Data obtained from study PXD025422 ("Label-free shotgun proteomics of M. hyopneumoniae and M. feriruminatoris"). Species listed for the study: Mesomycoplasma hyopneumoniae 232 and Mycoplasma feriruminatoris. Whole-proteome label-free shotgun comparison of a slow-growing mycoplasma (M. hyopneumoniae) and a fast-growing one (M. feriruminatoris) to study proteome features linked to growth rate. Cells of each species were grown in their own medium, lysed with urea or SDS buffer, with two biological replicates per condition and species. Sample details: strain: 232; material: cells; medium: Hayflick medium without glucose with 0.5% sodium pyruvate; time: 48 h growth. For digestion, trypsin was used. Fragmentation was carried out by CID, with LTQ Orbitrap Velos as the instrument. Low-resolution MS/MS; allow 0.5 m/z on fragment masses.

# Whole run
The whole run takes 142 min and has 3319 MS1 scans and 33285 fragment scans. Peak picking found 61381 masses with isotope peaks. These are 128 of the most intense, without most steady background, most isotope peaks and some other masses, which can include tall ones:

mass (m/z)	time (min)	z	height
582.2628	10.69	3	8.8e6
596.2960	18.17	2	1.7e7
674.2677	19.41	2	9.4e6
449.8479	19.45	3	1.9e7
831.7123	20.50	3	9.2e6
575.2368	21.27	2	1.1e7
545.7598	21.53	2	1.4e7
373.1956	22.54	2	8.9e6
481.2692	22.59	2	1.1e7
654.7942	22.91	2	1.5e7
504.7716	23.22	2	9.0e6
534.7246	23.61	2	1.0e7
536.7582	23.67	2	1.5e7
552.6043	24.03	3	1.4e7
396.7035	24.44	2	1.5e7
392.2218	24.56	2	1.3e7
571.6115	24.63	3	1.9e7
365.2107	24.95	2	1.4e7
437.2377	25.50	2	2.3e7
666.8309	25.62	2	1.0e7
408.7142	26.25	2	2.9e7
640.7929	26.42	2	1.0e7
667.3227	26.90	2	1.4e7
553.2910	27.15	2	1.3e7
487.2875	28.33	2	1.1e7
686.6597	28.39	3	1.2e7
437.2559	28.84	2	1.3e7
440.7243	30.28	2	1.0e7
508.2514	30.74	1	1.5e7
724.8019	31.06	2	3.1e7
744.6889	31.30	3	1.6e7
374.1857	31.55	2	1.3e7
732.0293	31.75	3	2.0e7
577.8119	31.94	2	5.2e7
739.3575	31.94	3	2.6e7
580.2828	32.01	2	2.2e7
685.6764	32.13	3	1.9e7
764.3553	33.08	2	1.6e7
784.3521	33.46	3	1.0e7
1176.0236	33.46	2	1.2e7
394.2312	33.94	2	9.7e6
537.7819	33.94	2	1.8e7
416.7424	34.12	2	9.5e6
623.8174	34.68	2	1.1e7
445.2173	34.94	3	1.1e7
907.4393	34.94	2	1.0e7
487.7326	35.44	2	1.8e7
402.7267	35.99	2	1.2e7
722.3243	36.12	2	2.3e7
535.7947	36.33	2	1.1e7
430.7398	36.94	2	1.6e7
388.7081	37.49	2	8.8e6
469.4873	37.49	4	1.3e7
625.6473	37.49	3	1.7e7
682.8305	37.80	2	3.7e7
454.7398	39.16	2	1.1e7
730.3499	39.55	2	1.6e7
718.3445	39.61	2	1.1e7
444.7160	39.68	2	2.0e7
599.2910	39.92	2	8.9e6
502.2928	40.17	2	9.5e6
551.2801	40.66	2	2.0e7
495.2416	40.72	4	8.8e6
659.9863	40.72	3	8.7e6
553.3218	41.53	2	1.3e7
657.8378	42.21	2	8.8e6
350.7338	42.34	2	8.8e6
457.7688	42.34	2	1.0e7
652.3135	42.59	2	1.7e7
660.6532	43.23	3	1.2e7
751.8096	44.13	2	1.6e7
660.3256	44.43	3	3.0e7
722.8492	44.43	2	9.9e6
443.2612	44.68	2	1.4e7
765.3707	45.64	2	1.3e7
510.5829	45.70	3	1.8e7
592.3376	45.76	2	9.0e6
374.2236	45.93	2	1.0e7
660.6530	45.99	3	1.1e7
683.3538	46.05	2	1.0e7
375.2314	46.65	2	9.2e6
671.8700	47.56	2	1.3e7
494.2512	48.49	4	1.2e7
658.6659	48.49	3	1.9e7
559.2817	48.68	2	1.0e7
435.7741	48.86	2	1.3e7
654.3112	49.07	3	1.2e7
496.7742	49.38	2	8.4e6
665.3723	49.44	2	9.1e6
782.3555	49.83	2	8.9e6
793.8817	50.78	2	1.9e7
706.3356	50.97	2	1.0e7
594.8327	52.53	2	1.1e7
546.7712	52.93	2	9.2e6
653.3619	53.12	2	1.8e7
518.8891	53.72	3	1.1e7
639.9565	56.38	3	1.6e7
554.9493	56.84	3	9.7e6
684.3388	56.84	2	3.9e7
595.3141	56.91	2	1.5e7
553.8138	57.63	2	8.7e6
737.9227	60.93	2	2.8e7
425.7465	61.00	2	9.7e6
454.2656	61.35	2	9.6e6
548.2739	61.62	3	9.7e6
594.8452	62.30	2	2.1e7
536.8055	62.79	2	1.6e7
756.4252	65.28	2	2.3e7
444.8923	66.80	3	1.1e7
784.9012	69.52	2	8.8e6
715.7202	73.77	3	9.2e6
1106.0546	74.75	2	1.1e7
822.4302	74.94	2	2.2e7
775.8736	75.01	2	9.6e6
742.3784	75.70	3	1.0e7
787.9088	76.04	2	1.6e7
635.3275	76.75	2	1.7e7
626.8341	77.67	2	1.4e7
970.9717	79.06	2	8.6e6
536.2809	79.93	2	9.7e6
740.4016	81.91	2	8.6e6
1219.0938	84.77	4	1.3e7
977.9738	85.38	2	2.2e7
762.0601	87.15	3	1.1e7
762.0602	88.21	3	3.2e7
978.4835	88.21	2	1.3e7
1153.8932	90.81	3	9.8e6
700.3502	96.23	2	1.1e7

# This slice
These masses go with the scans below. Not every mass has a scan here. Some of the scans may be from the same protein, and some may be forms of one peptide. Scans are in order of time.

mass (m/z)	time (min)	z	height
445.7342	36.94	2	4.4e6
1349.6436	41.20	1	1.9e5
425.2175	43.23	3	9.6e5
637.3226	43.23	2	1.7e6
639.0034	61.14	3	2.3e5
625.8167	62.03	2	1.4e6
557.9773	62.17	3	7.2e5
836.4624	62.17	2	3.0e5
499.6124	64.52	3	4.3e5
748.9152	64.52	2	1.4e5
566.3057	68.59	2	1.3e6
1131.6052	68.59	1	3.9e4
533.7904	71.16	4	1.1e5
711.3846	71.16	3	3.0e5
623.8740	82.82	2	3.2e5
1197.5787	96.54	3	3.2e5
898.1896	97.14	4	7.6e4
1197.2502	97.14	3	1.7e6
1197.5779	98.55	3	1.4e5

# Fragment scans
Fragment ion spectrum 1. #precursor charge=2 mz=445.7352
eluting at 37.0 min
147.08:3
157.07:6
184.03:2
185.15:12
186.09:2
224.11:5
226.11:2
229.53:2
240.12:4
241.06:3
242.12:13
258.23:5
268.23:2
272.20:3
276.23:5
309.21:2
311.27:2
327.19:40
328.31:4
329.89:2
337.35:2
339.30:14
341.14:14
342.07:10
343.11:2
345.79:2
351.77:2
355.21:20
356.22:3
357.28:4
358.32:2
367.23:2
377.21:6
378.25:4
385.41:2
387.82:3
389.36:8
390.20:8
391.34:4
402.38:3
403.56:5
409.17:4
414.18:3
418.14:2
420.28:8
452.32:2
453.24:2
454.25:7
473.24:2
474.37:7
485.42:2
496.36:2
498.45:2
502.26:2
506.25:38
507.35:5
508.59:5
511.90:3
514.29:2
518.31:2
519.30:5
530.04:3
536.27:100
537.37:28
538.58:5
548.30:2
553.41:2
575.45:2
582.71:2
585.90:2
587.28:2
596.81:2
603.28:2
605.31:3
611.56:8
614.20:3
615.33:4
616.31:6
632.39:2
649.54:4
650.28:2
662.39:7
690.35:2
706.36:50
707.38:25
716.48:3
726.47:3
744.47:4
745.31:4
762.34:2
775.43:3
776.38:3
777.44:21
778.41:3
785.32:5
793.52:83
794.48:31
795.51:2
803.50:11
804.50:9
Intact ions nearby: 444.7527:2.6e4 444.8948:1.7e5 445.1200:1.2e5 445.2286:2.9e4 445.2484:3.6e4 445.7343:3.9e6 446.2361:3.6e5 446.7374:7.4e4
Fragment annotation: 147.08 [y1] | 157.07 [a2] | 185.15 [b2] | 224.11 [b3-H2O] | 242.12 [b3] | 276.23 [y2] | 355.21 [b4] | 356.22 [b4+i] | 518.31 [y4-H2O] | 519.30 [y4-NH3] | 536.27 [y4] | 537.37 [y4+i] | 615.33 [b6] | 706.36 [y6] | 707.38 [y6+i] | 775.43 [y7-H2O] | 793.52 [y7] | 794.48 [y7+i]
Proposed sequence: PSGIPYEK [0.99]
Source protein: L-ribulose-5-phosphate 4-epimerase (araD, Q600L6, Mesomycoplasma hyopneumoniae)

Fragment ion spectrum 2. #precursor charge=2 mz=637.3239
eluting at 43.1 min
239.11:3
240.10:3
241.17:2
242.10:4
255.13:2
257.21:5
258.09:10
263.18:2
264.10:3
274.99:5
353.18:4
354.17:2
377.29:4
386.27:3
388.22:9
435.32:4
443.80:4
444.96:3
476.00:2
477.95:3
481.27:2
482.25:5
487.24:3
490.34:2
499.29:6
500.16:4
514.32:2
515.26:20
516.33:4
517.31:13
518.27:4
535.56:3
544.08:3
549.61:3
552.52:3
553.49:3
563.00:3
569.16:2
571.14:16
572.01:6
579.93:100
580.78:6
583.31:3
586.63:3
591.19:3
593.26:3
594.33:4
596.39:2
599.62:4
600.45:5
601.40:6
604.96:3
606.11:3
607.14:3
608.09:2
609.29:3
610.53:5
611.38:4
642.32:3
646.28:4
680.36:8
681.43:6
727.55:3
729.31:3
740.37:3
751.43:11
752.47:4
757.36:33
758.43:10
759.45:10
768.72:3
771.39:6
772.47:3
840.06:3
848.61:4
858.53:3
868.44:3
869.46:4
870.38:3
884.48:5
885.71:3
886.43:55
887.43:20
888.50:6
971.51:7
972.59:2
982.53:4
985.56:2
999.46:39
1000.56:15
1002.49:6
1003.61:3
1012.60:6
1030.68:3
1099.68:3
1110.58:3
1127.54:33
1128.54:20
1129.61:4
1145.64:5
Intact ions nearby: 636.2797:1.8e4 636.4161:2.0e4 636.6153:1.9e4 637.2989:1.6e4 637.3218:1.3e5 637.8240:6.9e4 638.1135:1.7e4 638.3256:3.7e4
Fragment annotation: 255.13 [b2-NH3] | 257.21 [y2-H2O] | 258.09 [y2-NH3] | 386.27 [b3] | 388.22 [y3] | 487.24 [a4] | 499.29 [y4-H2O] | 515.26 [b4] | 516.33 [b4+i] | 517.31 [y4] | 518.27 [y4+i] | 579.93 [y9^2] | 646.28 [y5] | 740.37 [b6-NH3] | 757.36 [b6] | 758.43 [b6+i] | 759.45 [y6] | 868.44 [b7-H2O] | 869.46 [b7-NH3] | 886.43 [b7] | 887.43 [b7+i] | 982.53 [b8-NH3] | 999.46 [b8] | 1000.56 [b8+i] | 1002.49 [y8] | 1003.61 [y8+i] | 1110.58 [b9-NH3] | 1127.54 [b9] | 1128.54 [b9+i]
Proposed sequence: DRNELEELQK [0.99]
Source protein: L-ribulose-5-phosphate 4-epimerase (araD, Q600L6, Mesomycoplasma hyopneumoniae)

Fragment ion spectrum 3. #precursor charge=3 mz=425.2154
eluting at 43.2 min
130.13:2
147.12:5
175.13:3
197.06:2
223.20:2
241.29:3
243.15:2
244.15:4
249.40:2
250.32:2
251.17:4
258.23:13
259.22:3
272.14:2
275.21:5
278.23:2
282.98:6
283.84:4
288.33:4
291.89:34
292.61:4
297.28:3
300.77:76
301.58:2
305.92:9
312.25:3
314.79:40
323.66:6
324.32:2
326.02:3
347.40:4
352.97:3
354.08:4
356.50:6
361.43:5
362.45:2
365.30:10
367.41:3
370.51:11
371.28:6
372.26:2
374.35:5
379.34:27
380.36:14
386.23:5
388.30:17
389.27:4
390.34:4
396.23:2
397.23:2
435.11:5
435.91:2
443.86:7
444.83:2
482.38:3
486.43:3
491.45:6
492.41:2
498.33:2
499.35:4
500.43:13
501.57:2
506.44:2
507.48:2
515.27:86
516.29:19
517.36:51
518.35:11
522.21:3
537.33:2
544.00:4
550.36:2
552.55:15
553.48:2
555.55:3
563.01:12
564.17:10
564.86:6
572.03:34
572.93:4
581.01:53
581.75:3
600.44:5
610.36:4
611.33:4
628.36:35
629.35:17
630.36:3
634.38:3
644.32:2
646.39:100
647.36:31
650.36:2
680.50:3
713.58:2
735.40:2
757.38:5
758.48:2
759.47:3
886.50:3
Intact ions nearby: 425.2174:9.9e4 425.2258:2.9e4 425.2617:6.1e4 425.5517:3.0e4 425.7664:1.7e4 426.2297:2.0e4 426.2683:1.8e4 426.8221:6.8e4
The same neutral mass as scan 2, at another charge and at about the same time. Recurring here: that scan's b3, b4, b6, b7, y3, y4, y5 and y6.
Fragment annotation: 147.12 [y1] | 244.15 [a2] | 258.23 [y2-NH3 or b4^2] | 272.14 [b2] | 275.21 [y2] | 305.92 [b5-H2O^2] | 314.79 [b5^2] | 379.34 [b6^2] | 386.23 [b3] | 388.30 [y3] | 389.27 [y3+i] | 499.35 [y4-H2O] | 500.43 [b8^2] | 515.27 [b4] | 516.29 [b4+i] | 517.36 [y4] | 518.35 [y4+i] | 628.36 [b5] | 629.35 [b5+i] | 646.39 [y5] | 647.36 [y5+i] | 757.38 [b6] | 758.48 [b6+i] | 759.47 [y6] | 886.50 [b7]
Proposed sequence: DRNELEELQK [0.90]
Source protein: L-ribulose-5-phosphate 4-epimerase (araD, Q600L6, Mesomycoplasma hyopneumoniae)

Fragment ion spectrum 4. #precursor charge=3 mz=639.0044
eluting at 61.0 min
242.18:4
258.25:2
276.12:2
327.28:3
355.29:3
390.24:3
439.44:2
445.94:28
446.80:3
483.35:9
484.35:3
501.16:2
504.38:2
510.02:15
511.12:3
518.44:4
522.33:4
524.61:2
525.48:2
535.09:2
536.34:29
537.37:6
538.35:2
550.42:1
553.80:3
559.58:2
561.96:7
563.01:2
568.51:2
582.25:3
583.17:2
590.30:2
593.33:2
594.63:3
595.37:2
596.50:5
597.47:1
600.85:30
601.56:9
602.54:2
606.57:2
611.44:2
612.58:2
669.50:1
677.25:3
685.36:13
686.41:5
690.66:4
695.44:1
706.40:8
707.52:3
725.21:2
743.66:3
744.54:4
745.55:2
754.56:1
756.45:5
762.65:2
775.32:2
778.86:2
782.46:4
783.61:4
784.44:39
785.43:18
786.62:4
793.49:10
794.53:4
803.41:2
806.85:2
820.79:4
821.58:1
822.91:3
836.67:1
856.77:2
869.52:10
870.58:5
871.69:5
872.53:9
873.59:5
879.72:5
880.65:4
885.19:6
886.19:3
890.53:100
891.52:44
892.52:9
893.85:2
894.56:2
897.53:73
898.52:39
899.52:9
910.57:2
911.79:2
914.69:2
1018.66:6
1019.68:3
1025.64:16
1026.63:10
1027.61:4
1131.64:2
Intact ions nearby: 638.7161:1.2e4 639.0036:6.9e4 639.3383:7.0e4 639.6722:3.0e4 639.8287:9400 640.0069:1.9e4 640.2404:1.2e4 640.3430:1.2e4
Relative to scan 1, the neutral mass is about 1024.54 Da heavier. Recurring here: that scan's y4, y6 and y7.
Fragment annotation: 258.25 [y2-H2O] | 445.94 [y8^2] | 510.02 [y9^2] | 522.33 [b4] | 536.34 [y4] | 537.37 [y4+i] | 561.96 [b9^2] | 600.85 [y15^3] | 685.36 [b5] | 686.41 [b5+i] | 706.40 [y6] | 707.52 [y6+i] | 784.44 [b6] | 785.43 [b6+i] | 793.49 [y7] | 794.53 [y7+i] | 869.52 [a7] | 872.53 [y8-H2O] | 873.59 [y8-H2O+i] | 885.19 [b15^2] | 890.53 [y8] | 891.52 [y8+i] | 897.53 [b7] | 898.52 [b7+i] | 1018.66 [y9] | 1019.68 [y9+i] | 1025.64 [b8] | 1026.63 [b8+i]
Proposed sequence: DRSYYVIKPSGIPYEK [0.99]
Source protein: L-ribulose-5-phosphate 4-epimerase (araD, Q600L6, Mesomycoplasma hyopneumoniae)

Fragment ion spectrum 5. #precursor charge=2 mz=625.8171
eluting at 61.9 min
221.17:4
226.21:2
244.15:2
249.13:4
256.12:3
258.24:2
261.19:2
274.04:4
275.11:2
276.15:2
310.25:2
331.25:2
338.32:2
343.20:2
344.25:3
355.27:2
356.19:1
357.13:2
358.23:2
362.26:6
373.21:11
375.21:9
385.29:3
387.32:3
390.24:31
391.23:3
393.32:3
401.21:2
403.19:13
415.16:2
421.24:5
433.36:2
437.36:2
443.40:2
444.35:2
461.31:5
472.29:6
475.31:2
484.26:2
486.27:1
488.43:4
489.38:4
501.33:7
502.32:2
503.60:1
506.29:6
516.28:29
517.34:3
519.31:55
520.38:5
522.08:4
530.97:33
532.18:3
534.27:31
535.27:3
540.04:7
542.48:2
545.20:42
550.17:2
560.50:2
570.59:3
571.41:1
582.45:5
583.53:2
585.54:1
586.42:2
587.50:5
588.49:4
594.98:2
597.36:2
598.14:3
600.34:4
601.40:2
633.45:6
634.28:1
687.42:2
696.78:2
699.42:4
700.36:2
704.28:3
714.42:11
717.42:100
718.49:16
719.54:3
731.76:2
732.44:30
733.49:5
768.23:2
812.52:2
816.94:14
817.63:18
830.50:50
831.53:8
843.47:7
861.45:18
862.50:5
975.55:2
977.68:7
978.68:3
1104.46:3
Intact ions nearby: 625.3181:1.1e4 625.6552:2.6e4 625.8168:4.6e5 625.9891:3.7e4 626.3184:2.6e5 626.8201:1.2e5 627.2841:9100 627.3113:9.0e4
Fragment annotation: 256.12 [b3-H2O] | 258.24 [y2-H2O] | 276.15 [y2] | 373.21 [y3-NH3] | 390.24 [y3] | 391.23 [y3+i] | 403.19 [b4-H2O] | 421.24 [b4] | 501.33 [y4-H2O] | 506.29 [a5] | 516.28 [b5-H2O] | 517.34 [b5-H2O+i] | 519.31 [y4] | 520.38 [y4+i] | 530.97 [y9-H2O^2] | 534.27 [b5] | 535.27 [b5+i] | 600.34 [y5-H2O] | 633.45 [b6] | 634.28 [b6+i] | 699.42 [y6-H2O] | 714.42 [b7-H2O] | 717.42 [y6] | 718.49 [y6+i] | 732.44 [b7] | 733.49 [b7+i] | 830.50 [y7] | 831.53 [y7+i] | 843.47 [b8-H2O] | 861.45 [b8] | 862.50 [b8+i]
Proposed sequence: GDTFLVVENEK [0.99]
Source protein: Pyruvate kinase (pyk, Q601E7, Mesomycoplasma hyopneumoniae)

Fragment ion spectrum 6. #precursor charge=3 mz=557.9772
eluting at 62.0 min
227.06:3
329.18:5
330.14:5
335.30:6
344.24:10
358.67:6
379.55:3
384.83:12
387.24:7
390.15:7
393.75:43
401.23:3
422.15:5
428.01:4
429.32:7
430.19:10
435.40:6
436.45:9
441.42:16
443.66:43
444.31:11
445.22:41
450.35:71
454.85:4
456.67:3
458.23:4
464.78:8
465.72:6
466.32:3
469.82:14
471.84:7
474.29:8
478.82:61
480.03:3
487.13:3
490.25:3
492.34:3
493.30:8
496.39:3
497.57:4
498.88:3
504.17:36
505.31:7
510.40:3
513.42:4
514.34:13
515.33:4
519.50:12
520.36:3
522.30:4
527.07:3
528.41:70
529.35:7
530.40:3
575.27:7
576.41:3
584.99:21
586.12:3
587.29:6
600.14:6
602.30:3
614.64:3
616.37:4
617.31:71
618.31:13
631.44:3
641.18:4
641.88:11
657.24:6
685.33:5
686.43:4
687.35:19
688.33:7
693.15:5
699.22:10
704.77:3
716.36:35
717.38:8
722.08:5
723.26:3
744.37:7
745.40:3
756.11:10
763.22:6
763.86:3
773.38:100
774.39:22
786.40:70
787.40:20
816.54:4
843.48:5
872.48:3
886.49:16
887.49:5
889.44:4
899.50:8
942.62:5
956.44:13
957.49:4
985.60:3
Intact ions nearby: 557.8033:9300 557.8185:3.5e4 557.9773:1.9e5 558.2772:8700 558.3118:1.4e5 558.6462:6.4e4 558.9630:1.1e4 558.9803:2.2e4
Fragment annotation: 344.24 [b6^2] | 384.83 [b7-H2O^2] | 387.24 [y7^2] | 390.15 [y3] | 393.75 [b7^2] | 401.23 [b3] | 441.42 [b8-H2O^2] | 443.66 [y8^2] | 450.35 [b8^2] | 469.82 [b9-H2O^2] | 478.82 [b9^2] | 493.30 [y9^2] | 504.17 [y4] | 505.31 [y4+i] | 519.50 [b10-H2O^2] | 528.41 [b10^2] | 584.99 [b11^2] | 616.37 [b5] | 617.31 [y5] | 618.31 [y5+i] | 641.88 [b12^2] | 687.35 [b6] | 688.33 [b6+i] | 699.22 [b13^2 or y6-NH3] | 716.36 [y6] | 717.38 [y6+i] | 773.38 [y7] | 774.39 [y7+i] | 786.40 [b7] | 787.40 [b7+i] | 886.49 [y8] | 887.49 [y8+i] | 899.50 [b8] | 956.44 [b9] | 957.49 [b9+i] | 985.60 [y9]
Proposed sequence: FRPNTAVIGVINNEK [0.99]
Source protein: Pyruvate kinase (pyk, Q601E7, Mesomycoplasma hyopneumoniae)

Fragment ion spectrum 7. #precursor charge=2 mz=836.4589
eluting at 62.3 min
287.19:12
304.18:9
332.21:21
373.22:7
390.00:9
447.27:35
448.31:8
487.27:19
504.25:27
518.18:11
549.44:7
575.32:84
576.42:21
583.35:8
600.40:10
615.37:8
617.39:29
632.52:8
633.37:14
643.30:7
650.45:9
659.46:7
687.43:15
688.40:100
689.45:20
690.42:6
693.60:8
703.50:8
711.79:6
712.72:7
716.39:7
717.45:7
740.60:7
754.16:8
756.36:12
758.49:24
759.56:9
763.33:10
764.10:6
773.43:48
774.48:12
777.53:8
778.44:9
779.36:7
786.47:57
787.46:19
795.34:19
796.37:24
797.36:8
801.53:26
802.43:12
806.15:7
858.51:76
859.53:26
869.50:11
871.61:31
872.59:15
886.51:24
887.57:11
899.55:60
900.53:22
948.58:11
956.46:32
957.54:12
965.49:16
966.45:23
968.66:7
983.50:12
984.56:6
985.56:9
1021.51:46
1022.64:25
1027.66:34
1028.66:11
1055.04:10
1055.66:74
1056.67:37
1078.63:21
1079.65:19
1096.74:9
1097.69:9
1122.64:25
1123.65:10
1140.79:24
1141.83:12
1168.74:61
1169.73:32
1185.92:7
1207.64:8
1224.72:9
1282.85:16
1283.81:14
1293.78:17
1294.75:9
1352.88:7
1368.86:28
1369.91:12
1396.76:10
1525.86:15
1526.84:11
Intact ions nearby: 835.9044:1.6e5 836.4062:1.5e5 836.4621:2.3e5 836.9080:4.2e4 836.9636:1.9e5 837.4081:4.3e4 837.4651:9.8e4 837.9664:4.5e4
The same neutral mass as scan 6, in a different charge state and at about the same time. The peaks in common include scan 6's b8, b9, y4, y5, y6, y7, y8 and y9.
Fragment annotation: 287.19 [b2-NH3] | 304.18 [b2] | 487.27 [a4 or y4-NH3] | 504.25 [y4] | 617.39 [y5] | 659.46 [a6] | 687.43 [b6] | 716.39 [y6] | 754.16 [y14-H2O^2] | 758.49 [a7] | 773.43 [y7] | 774.48 [y7+i] | 786.47 [b7] | 787.46 [b7+i] | 869.50 [y8-NH3] | 886.51 [y8] | 887.57 [y8+i] | 899.55 [b8] | 900.53 [b8+i] | 956.46 [b9] | 957.54 [b9+i] | 968.66 [y9-NH3] | 985.56 [y9] | 1055.66 [b10] | 1056.67 [y10] | 1168.74 [b11] | 1169.73 [b11+i] | 1282.85 [b12] | 1283.81 [b12+i] | 1368.86 [y13] | 1369.91 [y13+i] | 1396.76 [b13] | 1525.86 [b14] | 1526.84 [b14+i]
Proposed sequence: FRPNTAVIGVINNEK [0.99]
Source protein: Pyruvate kinase (pyk, Q601E7, Mesomycoplasma hyopneumoniae)

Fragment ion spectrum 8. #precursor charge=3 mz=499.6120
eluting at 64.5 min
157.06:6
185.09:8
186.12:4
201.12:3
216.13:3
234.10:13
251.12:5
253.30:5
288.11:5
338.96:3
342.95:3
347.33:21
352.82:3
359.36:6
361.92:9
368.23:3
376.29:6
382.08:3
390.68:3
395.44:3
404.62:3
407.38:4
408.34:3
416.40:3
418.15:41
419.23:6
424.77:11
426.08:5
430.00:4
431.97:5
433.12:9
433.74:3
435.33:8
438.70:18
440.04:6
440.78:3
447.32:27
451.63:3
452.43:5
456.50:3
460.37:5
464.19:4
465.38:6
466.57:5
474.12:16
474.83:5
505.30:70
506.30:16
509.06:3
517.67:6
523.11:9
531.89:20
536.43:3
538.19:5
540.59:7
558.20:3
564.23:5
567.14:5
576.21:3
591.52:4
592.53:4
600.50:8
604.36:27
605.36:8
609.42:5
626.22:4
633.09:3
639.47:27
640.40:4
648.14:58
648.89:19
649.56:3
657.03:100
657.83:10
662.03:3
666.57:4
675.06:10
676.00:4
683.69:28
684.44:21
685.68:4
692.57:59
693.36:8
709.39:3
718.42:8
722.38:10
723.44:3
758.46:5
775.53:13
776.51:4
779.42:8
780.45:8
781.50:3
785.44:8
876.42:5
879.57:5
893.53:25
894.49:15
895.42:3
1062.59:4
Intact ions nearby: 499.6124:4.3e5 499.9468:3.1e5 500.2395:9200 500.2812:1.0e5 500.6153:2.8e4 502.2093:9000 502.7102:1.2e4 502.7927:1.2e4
Fragment annotation: 185.09 [b2] | 234.10 [y2] | 347.33 [y3] | 361.92 [b6^2] | 418.15 [y4] | 419.23 [y4+i] | 435.33 [b4] | 447.32 [b8^2] | 505.30 [y5] | 506.30 [y5+i] | 536.43 [b5] | 600.50 [y11^2] | 604.36 [y6] | 605.36 [y6+i] | 648.14 [y12-H2O^2] | 657.03 [y12^2] | 692.57 [y13^2] | 718.42 [y7] | 722.38 [b6] | 723.44 [b6+i] | 775.53 [y8] | 776.51 [y8+i] | 779.42 [b7] | 893.53 [b8] | 894.49 [b8+i] | 1062.59 [y10]
Proposed sequence: LALHTWGNVSAISK [0.99]
Source protein: L-ribulose-5-phosphate 4-epimerase (araD, Q600L6, Mesomycoplasma hyopneumoniae)

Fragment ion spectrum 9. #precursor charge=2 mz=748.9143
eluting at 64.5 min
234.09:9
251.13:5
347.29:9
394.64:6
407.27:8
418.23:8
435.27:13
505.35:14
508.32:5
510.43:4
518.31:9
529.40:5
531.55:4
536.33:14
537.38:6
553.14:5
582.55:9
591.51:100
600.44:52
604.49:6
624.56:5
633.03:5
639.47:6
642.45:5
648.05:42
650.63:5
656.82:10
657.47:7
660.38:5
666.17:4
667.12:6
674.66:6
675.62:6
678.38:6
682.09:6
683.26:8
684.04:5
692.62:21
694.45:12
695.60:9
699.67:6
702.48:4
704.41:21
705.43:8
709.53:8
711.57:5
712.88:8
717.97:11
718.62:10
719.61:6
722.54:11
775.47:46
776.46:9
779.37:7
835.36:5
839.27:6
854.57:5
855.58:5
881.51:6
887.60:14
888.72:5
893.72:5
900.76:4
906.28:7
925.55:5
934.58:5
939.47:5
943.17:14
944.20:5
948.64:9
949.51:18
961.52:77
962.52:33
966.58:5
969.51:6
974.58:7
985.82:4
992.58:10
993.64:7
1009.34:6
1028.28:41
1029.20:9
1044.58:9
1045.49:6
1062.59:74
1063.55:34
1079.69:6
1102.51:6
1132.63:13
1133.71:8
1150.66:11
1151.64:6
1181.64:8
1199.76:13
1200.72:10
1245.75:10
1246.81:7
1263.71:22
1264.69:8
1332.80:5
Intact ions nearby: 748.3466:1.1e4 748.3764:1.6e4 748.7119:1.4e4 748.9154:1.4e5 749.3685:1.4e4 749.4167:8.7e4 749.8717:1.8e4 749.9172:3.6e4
Same neutral mass as scan 8, at another charge and at about the same time. Recurring here: that scan's y4, y5, y6, y8, y10, y11^2, y12^2 and y13^2.
Fragment annotation: 234.09 [y2] | 347.29 [y3] | 407.27 [a4] | 418.23 [y4] | 435.27 [b4] | 505.35 [y5] | 508.32 [a5] | 518.31 [b5-H2O] | 536.33 [b5] | 537.38 [b5+i] | 591.51 [y11-H2O^2] | 600.44 [y11^2] | 604.49 [y6] | 648.05 [y12-H2O^2] | 656.82 [y12^2] | 692.62 [y13^2] | 694.45 [a6] | 704.41 [b6-H2O] | 705.43 [b6-H2O+i] | 722.54 [b6] | 775.47 [y8] | 776.46 [y8+i] | 779.37 [b7] | 961.52 [y9] | 962.52 [y9+i] | 974.58 [b9-H2O] | 992.58 [b9] | 993.64 [b9+i] | 1044.58 [y10-H2O] | 1062.59 [y10] | 1063.55 [y10+i] | 1079.69 [b10] | 1132.63 [b11-H2O] | 1133.71 [b11-H2O+i] | 1150.66 [b11] | 1151.64 [b11+i] | 1181.64 [y11-H2O] | 1199.76 [y11] | 1200.72 [y11+i] | 1245.75 [b12-H2O] | 1263.71 [b12] | 1264.69 [b12+i] | 1332.80 [b13-H2O]
Proposed sequence: LALHTWGNVSAISK [0.99]
Source protein: L-ribulose-5-phosphate 4-epimerase (araD, Q600L6, Mesomycoplasma hyopneumoniae)

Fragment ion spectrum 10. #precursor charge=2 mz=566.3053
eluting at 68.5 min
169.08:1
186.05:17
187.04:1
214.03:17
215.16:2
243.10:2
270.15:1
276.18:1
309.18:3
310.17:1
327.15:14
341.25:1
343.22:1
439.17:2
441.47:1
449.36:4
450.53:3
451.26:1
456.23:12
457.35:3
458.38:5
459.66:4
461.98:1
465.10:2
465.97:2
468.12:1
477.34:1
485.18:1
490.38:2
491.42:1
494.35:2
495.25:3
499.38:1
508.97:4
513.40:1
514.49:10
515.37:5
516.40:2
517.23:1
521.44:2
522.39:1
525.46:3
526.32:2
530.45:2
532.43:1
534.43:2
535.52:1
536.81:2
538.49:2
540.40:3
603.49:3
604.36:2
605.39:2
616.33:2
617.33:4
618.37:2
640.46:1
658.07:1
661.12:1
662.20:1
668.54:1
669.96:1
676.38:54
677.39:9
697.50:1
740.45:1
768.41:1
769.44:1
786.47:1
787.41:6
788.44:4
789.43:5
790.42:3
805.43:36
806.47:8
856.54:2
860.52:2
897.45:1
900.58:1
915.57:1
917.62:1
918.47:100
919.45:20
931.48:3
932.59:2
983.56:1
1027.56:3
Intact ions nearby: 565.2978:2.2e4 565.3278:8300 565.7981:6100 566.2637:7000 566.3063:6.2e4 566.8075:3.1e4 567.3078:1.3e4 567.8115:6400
Fragment annotation: 186.05 [a2] | 214.03 [b2] | 309.18 [b3-H2O] | 327.15 [b3] | 456.23 [b4] | 457.35 [b4+i] | 459.66 [y8^2] | 676.38 [y6] | 677.39 [y6+i] | 787.41 [y7-H2O] | 805.43 [y7] | 806.47 [y7+i] | 918.47 [y8] | 919.45 [y8+i]
Proposed sequence: NVLEPFGVEK [0.99]
Source protein: Pyruvate kinase (pyk, Q601E7, Mesomycoplasma hyopneumoniae)

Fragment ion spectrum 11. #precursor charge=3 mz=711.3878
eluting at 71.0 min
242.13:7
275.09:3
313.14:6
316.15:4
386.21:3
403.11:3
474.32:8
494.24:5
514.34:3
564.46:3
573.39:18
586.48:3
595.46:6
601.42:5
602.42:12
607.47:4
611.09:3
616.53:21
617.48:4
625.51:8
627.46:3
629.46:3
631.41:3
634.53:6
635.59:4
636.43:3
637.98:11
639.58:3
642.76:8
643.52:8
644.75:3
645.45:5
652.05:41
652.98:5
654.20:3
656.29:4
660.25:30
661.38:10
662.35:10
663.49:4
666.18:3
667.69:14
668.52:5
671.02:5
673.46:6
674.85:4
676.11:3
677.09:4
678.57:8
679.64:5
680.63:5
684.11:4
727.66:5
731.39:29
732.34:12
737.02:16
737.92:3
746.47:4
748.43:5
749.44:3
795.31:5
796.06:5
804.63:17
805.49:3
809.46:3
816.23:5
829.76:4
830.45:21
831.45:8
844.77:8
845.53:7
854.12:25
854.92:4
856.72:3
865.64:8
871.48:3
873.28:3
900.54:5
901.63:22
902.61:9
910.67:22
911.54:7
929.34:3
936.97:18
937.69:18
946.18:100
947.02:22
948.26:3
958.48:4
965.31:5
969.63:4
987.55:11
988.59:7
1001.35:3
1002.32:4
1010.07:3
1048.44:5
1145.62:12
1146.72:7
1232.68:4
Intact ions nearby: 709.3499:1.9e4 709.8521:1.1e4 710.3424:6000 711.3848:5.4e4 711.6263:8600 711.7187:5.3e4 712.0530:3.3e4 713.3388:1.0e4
Fragment annotation: 242.13 [b2] | 275.09 [y3] | 313.14 [b3] | 386.21 [y4-NH3] | 474.32 [y5] | 573.39 [y11^2] | 616.53 [b11^2] | 642.76 [b12-H2O^2] | 652.05 [b12^2] | 660.25 [y6] | 661.38 [y6+i] | 731.39 [y7] | 732.34 [y7+i] | 737.02 [b14^2] | 746.47 [b7-NH3] | 804.63 [y15^2] | 830.45 [y8] | 831.45 [y8+i] | 854.12 [y16^2] | 900.54 [b8] | 901.63 [y9 or y17-H2O^2] | 910.67 [y17^2] | 936.97 [y18-H2O^2] | 946.18 [y18^2] | 987.55 [b9] | 988.59 [b9+i] | 1010.07 [y19^2] | 1145.62 [y11] | 1146.72 [y11+i] | 1232.68 [y12]
Proposed sequence: IQAIVHTHSPFAVAWAQAGK [0.99]
Source protein: L-ribulose-5-phosphate 4-epimerase (araD, Q600L6, Mesomycoplasma hyopneumoniae)

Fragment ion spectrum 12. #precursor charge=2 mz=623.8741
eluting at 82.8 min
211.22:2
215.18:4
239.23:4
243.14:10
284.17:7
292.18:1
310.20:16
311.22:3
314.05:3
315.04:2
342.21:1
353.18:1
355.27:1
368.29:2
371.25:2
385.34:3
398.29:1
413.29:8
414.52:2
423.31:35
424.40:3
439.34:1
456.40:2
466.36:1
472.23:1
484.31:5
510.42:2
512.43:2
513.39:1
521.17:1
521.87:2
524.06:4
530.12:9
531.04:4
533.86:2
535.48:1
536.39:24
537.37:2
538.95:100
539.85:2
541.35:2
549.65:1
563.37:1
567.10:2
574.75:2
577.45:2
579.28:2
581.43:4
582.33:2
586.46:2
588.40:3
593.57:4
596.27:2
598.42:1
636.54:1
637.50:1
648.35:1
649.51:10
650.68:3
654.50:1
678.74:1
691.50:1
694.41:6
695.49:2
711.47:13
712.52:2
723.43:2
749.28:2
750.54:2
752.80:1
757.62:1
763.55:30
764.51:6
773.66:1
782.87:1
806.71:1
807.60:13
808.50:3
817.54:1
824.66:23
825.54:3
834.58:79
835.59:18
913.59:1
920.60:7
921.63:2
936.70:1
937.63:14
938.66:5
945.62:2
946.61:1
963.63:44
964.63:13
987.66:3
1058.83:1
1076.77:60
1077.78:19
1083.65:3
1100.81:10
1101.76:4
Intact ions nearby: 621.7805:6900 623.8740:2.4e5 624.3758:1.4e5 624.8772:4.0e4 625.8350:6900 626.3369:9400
Fragment annotation: 284.17 [b3] | 310.20 [y2] | 385.34 [a4] | 413.29 [b4] | 423.31 [y3] | 424.40 [y3+i] | 456.40 [a5] | 484.31 [b5] | 530.12 [y9-H2O^2] | 536.39 [y4] | 537.37 [y4+i] | 538.95 [y9^2] | 581.43 [b6-NH3] | 588.40 [y10^2] | 649.51 [y5] | 650.68 [y5+i] | 694.41 [b7-NH3] | 695.49 [b7-NH3+i] | 711.47 [b7] | 712.52 [b7+i] | 763.55 [y6] | 764.51 [y6+i] | 807.60 [b8-NH3] | 808.50 [b8-NH3+i] | 824.66 [b8] | 825.54 [b8+i] | 834.58 [y7] | 835.59 [y7+i] | 920.60 [b9-NH3] | 921.63 [b9-NH3+i] | 937.63 [b9] | 938.66 [b9+i] | 963.63 [y8] | 964.63 [y8+i] | 1076.77 [y9] | 1077.78 [y9+i] | 1083.65 [b10-NH3] | 1100.81 [b10] | 1101.76 [b10+i]
Proposed sequence: AVLEANLLLYK [0.99]
Source protein: L-ribulose-5-phosphate 4-epimerase (araD, Q600L6, Mesomycoplasma hyopneumoniae)

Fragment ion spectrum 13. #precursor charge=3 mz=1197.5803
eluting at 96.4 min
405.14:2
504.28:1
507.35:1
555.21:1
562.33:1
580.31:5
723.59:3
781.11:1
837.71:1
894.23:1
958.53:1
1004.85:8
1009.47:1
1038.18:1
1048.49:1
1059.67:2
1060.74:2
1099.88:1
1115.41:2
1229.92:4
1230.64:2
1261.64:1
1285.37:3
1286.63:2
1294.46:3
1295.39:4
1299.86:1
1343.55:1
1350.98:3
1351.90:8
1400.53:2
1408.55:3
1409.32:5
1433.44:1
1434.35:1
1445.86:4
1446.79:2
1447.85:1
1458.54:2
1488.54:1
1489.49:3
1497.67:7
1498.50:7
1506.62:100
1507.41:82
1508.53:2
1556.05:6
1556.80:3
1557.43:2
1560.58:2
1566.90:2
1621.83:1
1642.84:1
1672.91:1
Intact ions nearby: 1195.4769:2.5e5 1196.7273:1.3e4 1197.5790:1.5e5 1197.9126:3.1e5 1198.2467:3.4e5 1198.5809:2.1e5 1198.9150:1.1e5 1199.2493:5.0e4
Fragment annotation: 580.31 [b5] | 723.59 [y13^2] | 1229.92 [y22^2] | 1230.64 [b11-NH3] | 1285.37 [y23-H2O^2] | 1294.46 [y23^2] | 1350.98 [y24^2] | 1408.55 [y25^2] | 1445.86 [y13] | 1446.79 [y13+i] | 1506.62 [y27^2] | 1556.05 [y28^2] | 1556.80 [b14-NH3]
Proposed sequence: FSDMVPVDLENNVLETNLN[+0.9840]PSSDTPTHSLIYK [0.65]; or FSDMVPVDLENNVLETN[+0.9840]LNPSSDTPTHSLIYK [0.15]
Source protein: L-ribulose-5-phosphate 4-epimerase (araD, Q600L6, Mesomycoplasma hyopneumoniae), if the peptide is right

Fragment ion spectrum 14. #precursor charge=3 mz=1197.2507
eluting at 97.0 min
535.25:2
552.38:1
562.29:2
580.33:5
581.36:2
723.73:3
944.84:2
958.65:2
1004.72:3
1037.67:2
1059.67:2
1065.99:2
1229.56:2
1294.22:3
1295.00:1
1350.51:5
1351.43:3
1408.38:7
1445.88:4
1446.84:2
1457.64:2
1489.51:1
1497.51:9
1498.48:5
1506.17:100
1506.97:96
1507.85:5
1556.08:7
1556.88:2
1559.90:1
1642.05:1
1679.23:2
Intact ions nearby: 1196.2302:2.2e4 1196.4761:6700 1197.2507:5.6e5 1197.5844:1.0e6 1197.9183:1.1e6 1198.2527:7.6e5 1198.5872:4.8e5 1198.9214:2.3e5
Fragment annotation: 580.33 [b5] | 581.36 [b5+i] | 723.73 [y13^2] | 958.65 [y8] | 1004.72 [b9] | 1059.67 [y9] | 1350.51 [y24^2] | 1445.88 [y13] | 1446.84 [y13+i] | 1457.64 [y26^2] | 1497.51 [y27-NH3^2] | 1506.17 [y27^2] | 1559.90 [y14]
Proposed sequence: FSDMVPVDLENNVLETNLNPSSDTPTHSLIYK [0.90]
Source protein: L-ribulose-5-phosphate 4-epimerase (araD, Q600L6, Mesomycoplasma hyopneumoniae)

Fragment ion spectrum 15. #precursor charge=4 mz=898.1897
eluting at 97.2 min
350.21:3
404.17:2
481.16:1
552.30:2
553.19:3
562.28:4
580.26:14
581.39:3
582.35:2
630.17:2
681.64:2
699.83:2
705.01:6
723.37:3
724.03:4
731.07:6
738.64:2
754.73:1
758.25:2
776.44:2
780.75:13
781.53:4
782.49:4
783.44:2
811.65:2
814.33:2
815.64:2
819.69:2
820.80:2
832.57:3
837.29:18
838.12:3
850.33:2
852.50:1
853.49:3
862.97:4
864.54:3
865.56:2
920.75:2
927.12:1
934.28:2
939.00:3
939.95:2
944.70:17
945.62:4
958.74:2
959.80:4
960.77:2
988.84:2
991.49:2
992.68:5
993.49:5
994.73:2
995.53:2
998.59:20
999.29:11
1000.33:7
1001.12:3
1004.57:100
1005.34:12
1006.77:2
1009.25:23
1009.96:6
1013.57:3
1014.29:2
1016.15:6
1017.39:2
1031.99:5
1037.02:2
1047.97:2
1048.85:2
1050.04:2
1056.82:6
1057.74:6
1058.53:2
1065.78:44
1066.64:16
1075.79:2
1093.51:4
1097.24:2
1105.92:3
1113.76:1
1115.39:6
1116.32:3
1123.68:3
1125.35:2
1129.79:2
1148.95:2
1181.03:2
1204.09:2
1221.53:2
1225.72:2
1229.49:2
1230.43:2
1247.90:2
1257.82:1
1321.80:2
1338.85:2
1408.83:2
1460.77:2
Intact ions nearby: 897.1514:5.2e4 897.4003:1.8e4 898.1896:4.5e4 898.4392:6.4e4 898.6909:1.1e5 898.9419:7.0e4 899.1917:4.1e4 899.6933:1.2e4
Same neutral mass as scan 14, in a different charge state and at about the same time. Shared peaks include scan 14's b5, b9 and y13^2.
Fragment annotation: 350.21 [b3] | 562.28 [b5-H2O] | 580.26 [b5] | 581.39 [b5+i] | 723.37 [y13^2] | 776.44 [b7] | 780.75 [y14^2] | 837.29 [y15^2] | 944.70 [y17^2] | 998.59 [y27-H2O^3 or y27-NH3^3] | 1004.57 [b9] | 1009.25 [y18^2] | 1016.15 [b18^2] | 1065.78 [y19^2]
Proposed sequence: FSDMVPVDLENNVLETNLNPSSDTPTHSLIYK [0.90]
Source protein: L-ribulose-5-phosphate 4-epimerase (araD, Q600L6, Mesomycoplasma hyopneumoniae)

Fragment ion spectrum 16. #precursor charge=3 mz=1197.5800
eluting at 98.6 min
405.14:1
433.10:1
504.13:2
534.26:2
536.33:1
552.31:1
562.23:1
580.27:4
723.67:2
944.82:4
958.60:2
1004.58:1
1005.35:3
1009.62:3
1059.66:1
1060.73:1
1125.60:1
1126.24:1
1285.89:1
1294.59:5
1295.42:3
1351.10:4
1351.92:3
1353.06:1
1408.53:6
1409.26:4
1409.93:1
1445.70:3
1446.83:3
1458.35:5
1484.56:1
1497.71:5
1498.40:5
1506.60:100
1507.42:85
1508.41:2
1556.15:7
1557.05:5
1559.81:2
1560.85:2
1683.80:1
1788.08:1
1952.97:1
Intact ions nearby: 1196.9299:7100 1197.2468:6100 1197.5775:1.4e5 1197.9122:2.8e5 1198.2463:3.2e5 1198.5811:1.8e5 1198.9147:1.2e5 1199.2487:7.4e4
Fragment annotation: 580.27 [b5] | 723.67 [y13^2] | 944.82 [y17^2] | 1009.62 [y18^2] | 1294.59 [y23^2] | 1351.10 [y24^2] | 1408.53 [y25^2] | 1445.70 [y13] | 1446.83 [y13+i] | 1506.60 [y27^2] | 1556.15 [y28^2]
Proposed sequence: FSDMVPVDLENNVLETN[+0.9840]LNPSSDTPTHSLIYK [0.40]; or FSDMVPVDLENNVLETNLN[+0.9840]PSSDTPTHSLIYK [0.35]
Source protein: L-ribulose-5-phosphate 4-epimerase (araD, Q600L6, Mesomycoplasma hyopneumoniae), if the peptide is right

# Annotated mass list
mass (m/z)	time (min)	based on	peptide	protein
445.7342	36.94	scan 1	PSGIPYEK	araD
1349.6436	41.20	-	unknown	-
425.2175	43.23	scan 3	DRNELEELQK	araD
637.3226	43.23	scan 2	DRNELEELQK	araD
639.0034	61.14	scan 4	DRSYYVIKPSGIPYEK	araD
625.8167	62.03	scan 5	GDTFLVVENEK	pyk
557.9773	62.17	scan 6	FRPNTAVIGVINNEK	pyk
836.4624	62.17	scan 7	FRPNTAVIGVINNEK	pyk
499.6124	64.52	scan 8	LALHTWGNVSAISK	araD
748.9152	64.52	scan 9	LALHTWGNVSAISK	araD
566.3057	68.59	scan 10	NVLEPFGVEK	pyk
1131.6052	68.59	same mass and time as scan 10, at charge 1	NVLEPFGVEK	pyk
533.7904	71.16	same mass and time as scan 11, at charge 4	IQAIVHTHSPFAVAWAQAGK	araD
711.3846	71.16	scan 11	IQAIVHTHSPFAVAWAQAGK	araD
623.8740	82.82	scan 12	AVLEANLLLYK	araD
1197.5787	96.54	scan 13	FSDMVPVDLENNVLETNLN[+0.9840]PSSDTPTHSLIYK (uncertain)	araD, if the peptide is right
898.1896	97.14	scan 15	FSDMVPVDLENNVLETNLNPSSDTPTHSLIYK	araD
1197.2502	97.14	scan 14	FSDMVPVDLENNVLETNLNPSSDTPTHSLIYK	araD
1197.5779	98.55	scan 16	FSDMVPVDLENNVLETN[+0.9840]LNPSSDTPTHSLIYK (only a guess)	araD, if the peptide is right

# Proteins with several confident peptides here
- Scans 1, 2, 3, 4, 8, 9, 11, 12, 14 and 15: 7 peptides of L-ribulose-5-phosphate 4-epimerase (araD, Q600L6, Mesomycoplasma hyopneumoniae). These scans cover residues 5-25, 28-57, 60-91 and 96-115 of its 240 residues. Scans 13 and 16 may belong here too.
- Scans 5, 6, 7 and 10: 3 peptides of Pyruvate kinase (pyk, Q601E7, Mesomycoplasma hyopneumoniae). These scans cover residues 405-419 and 452-472 of its 478 residues.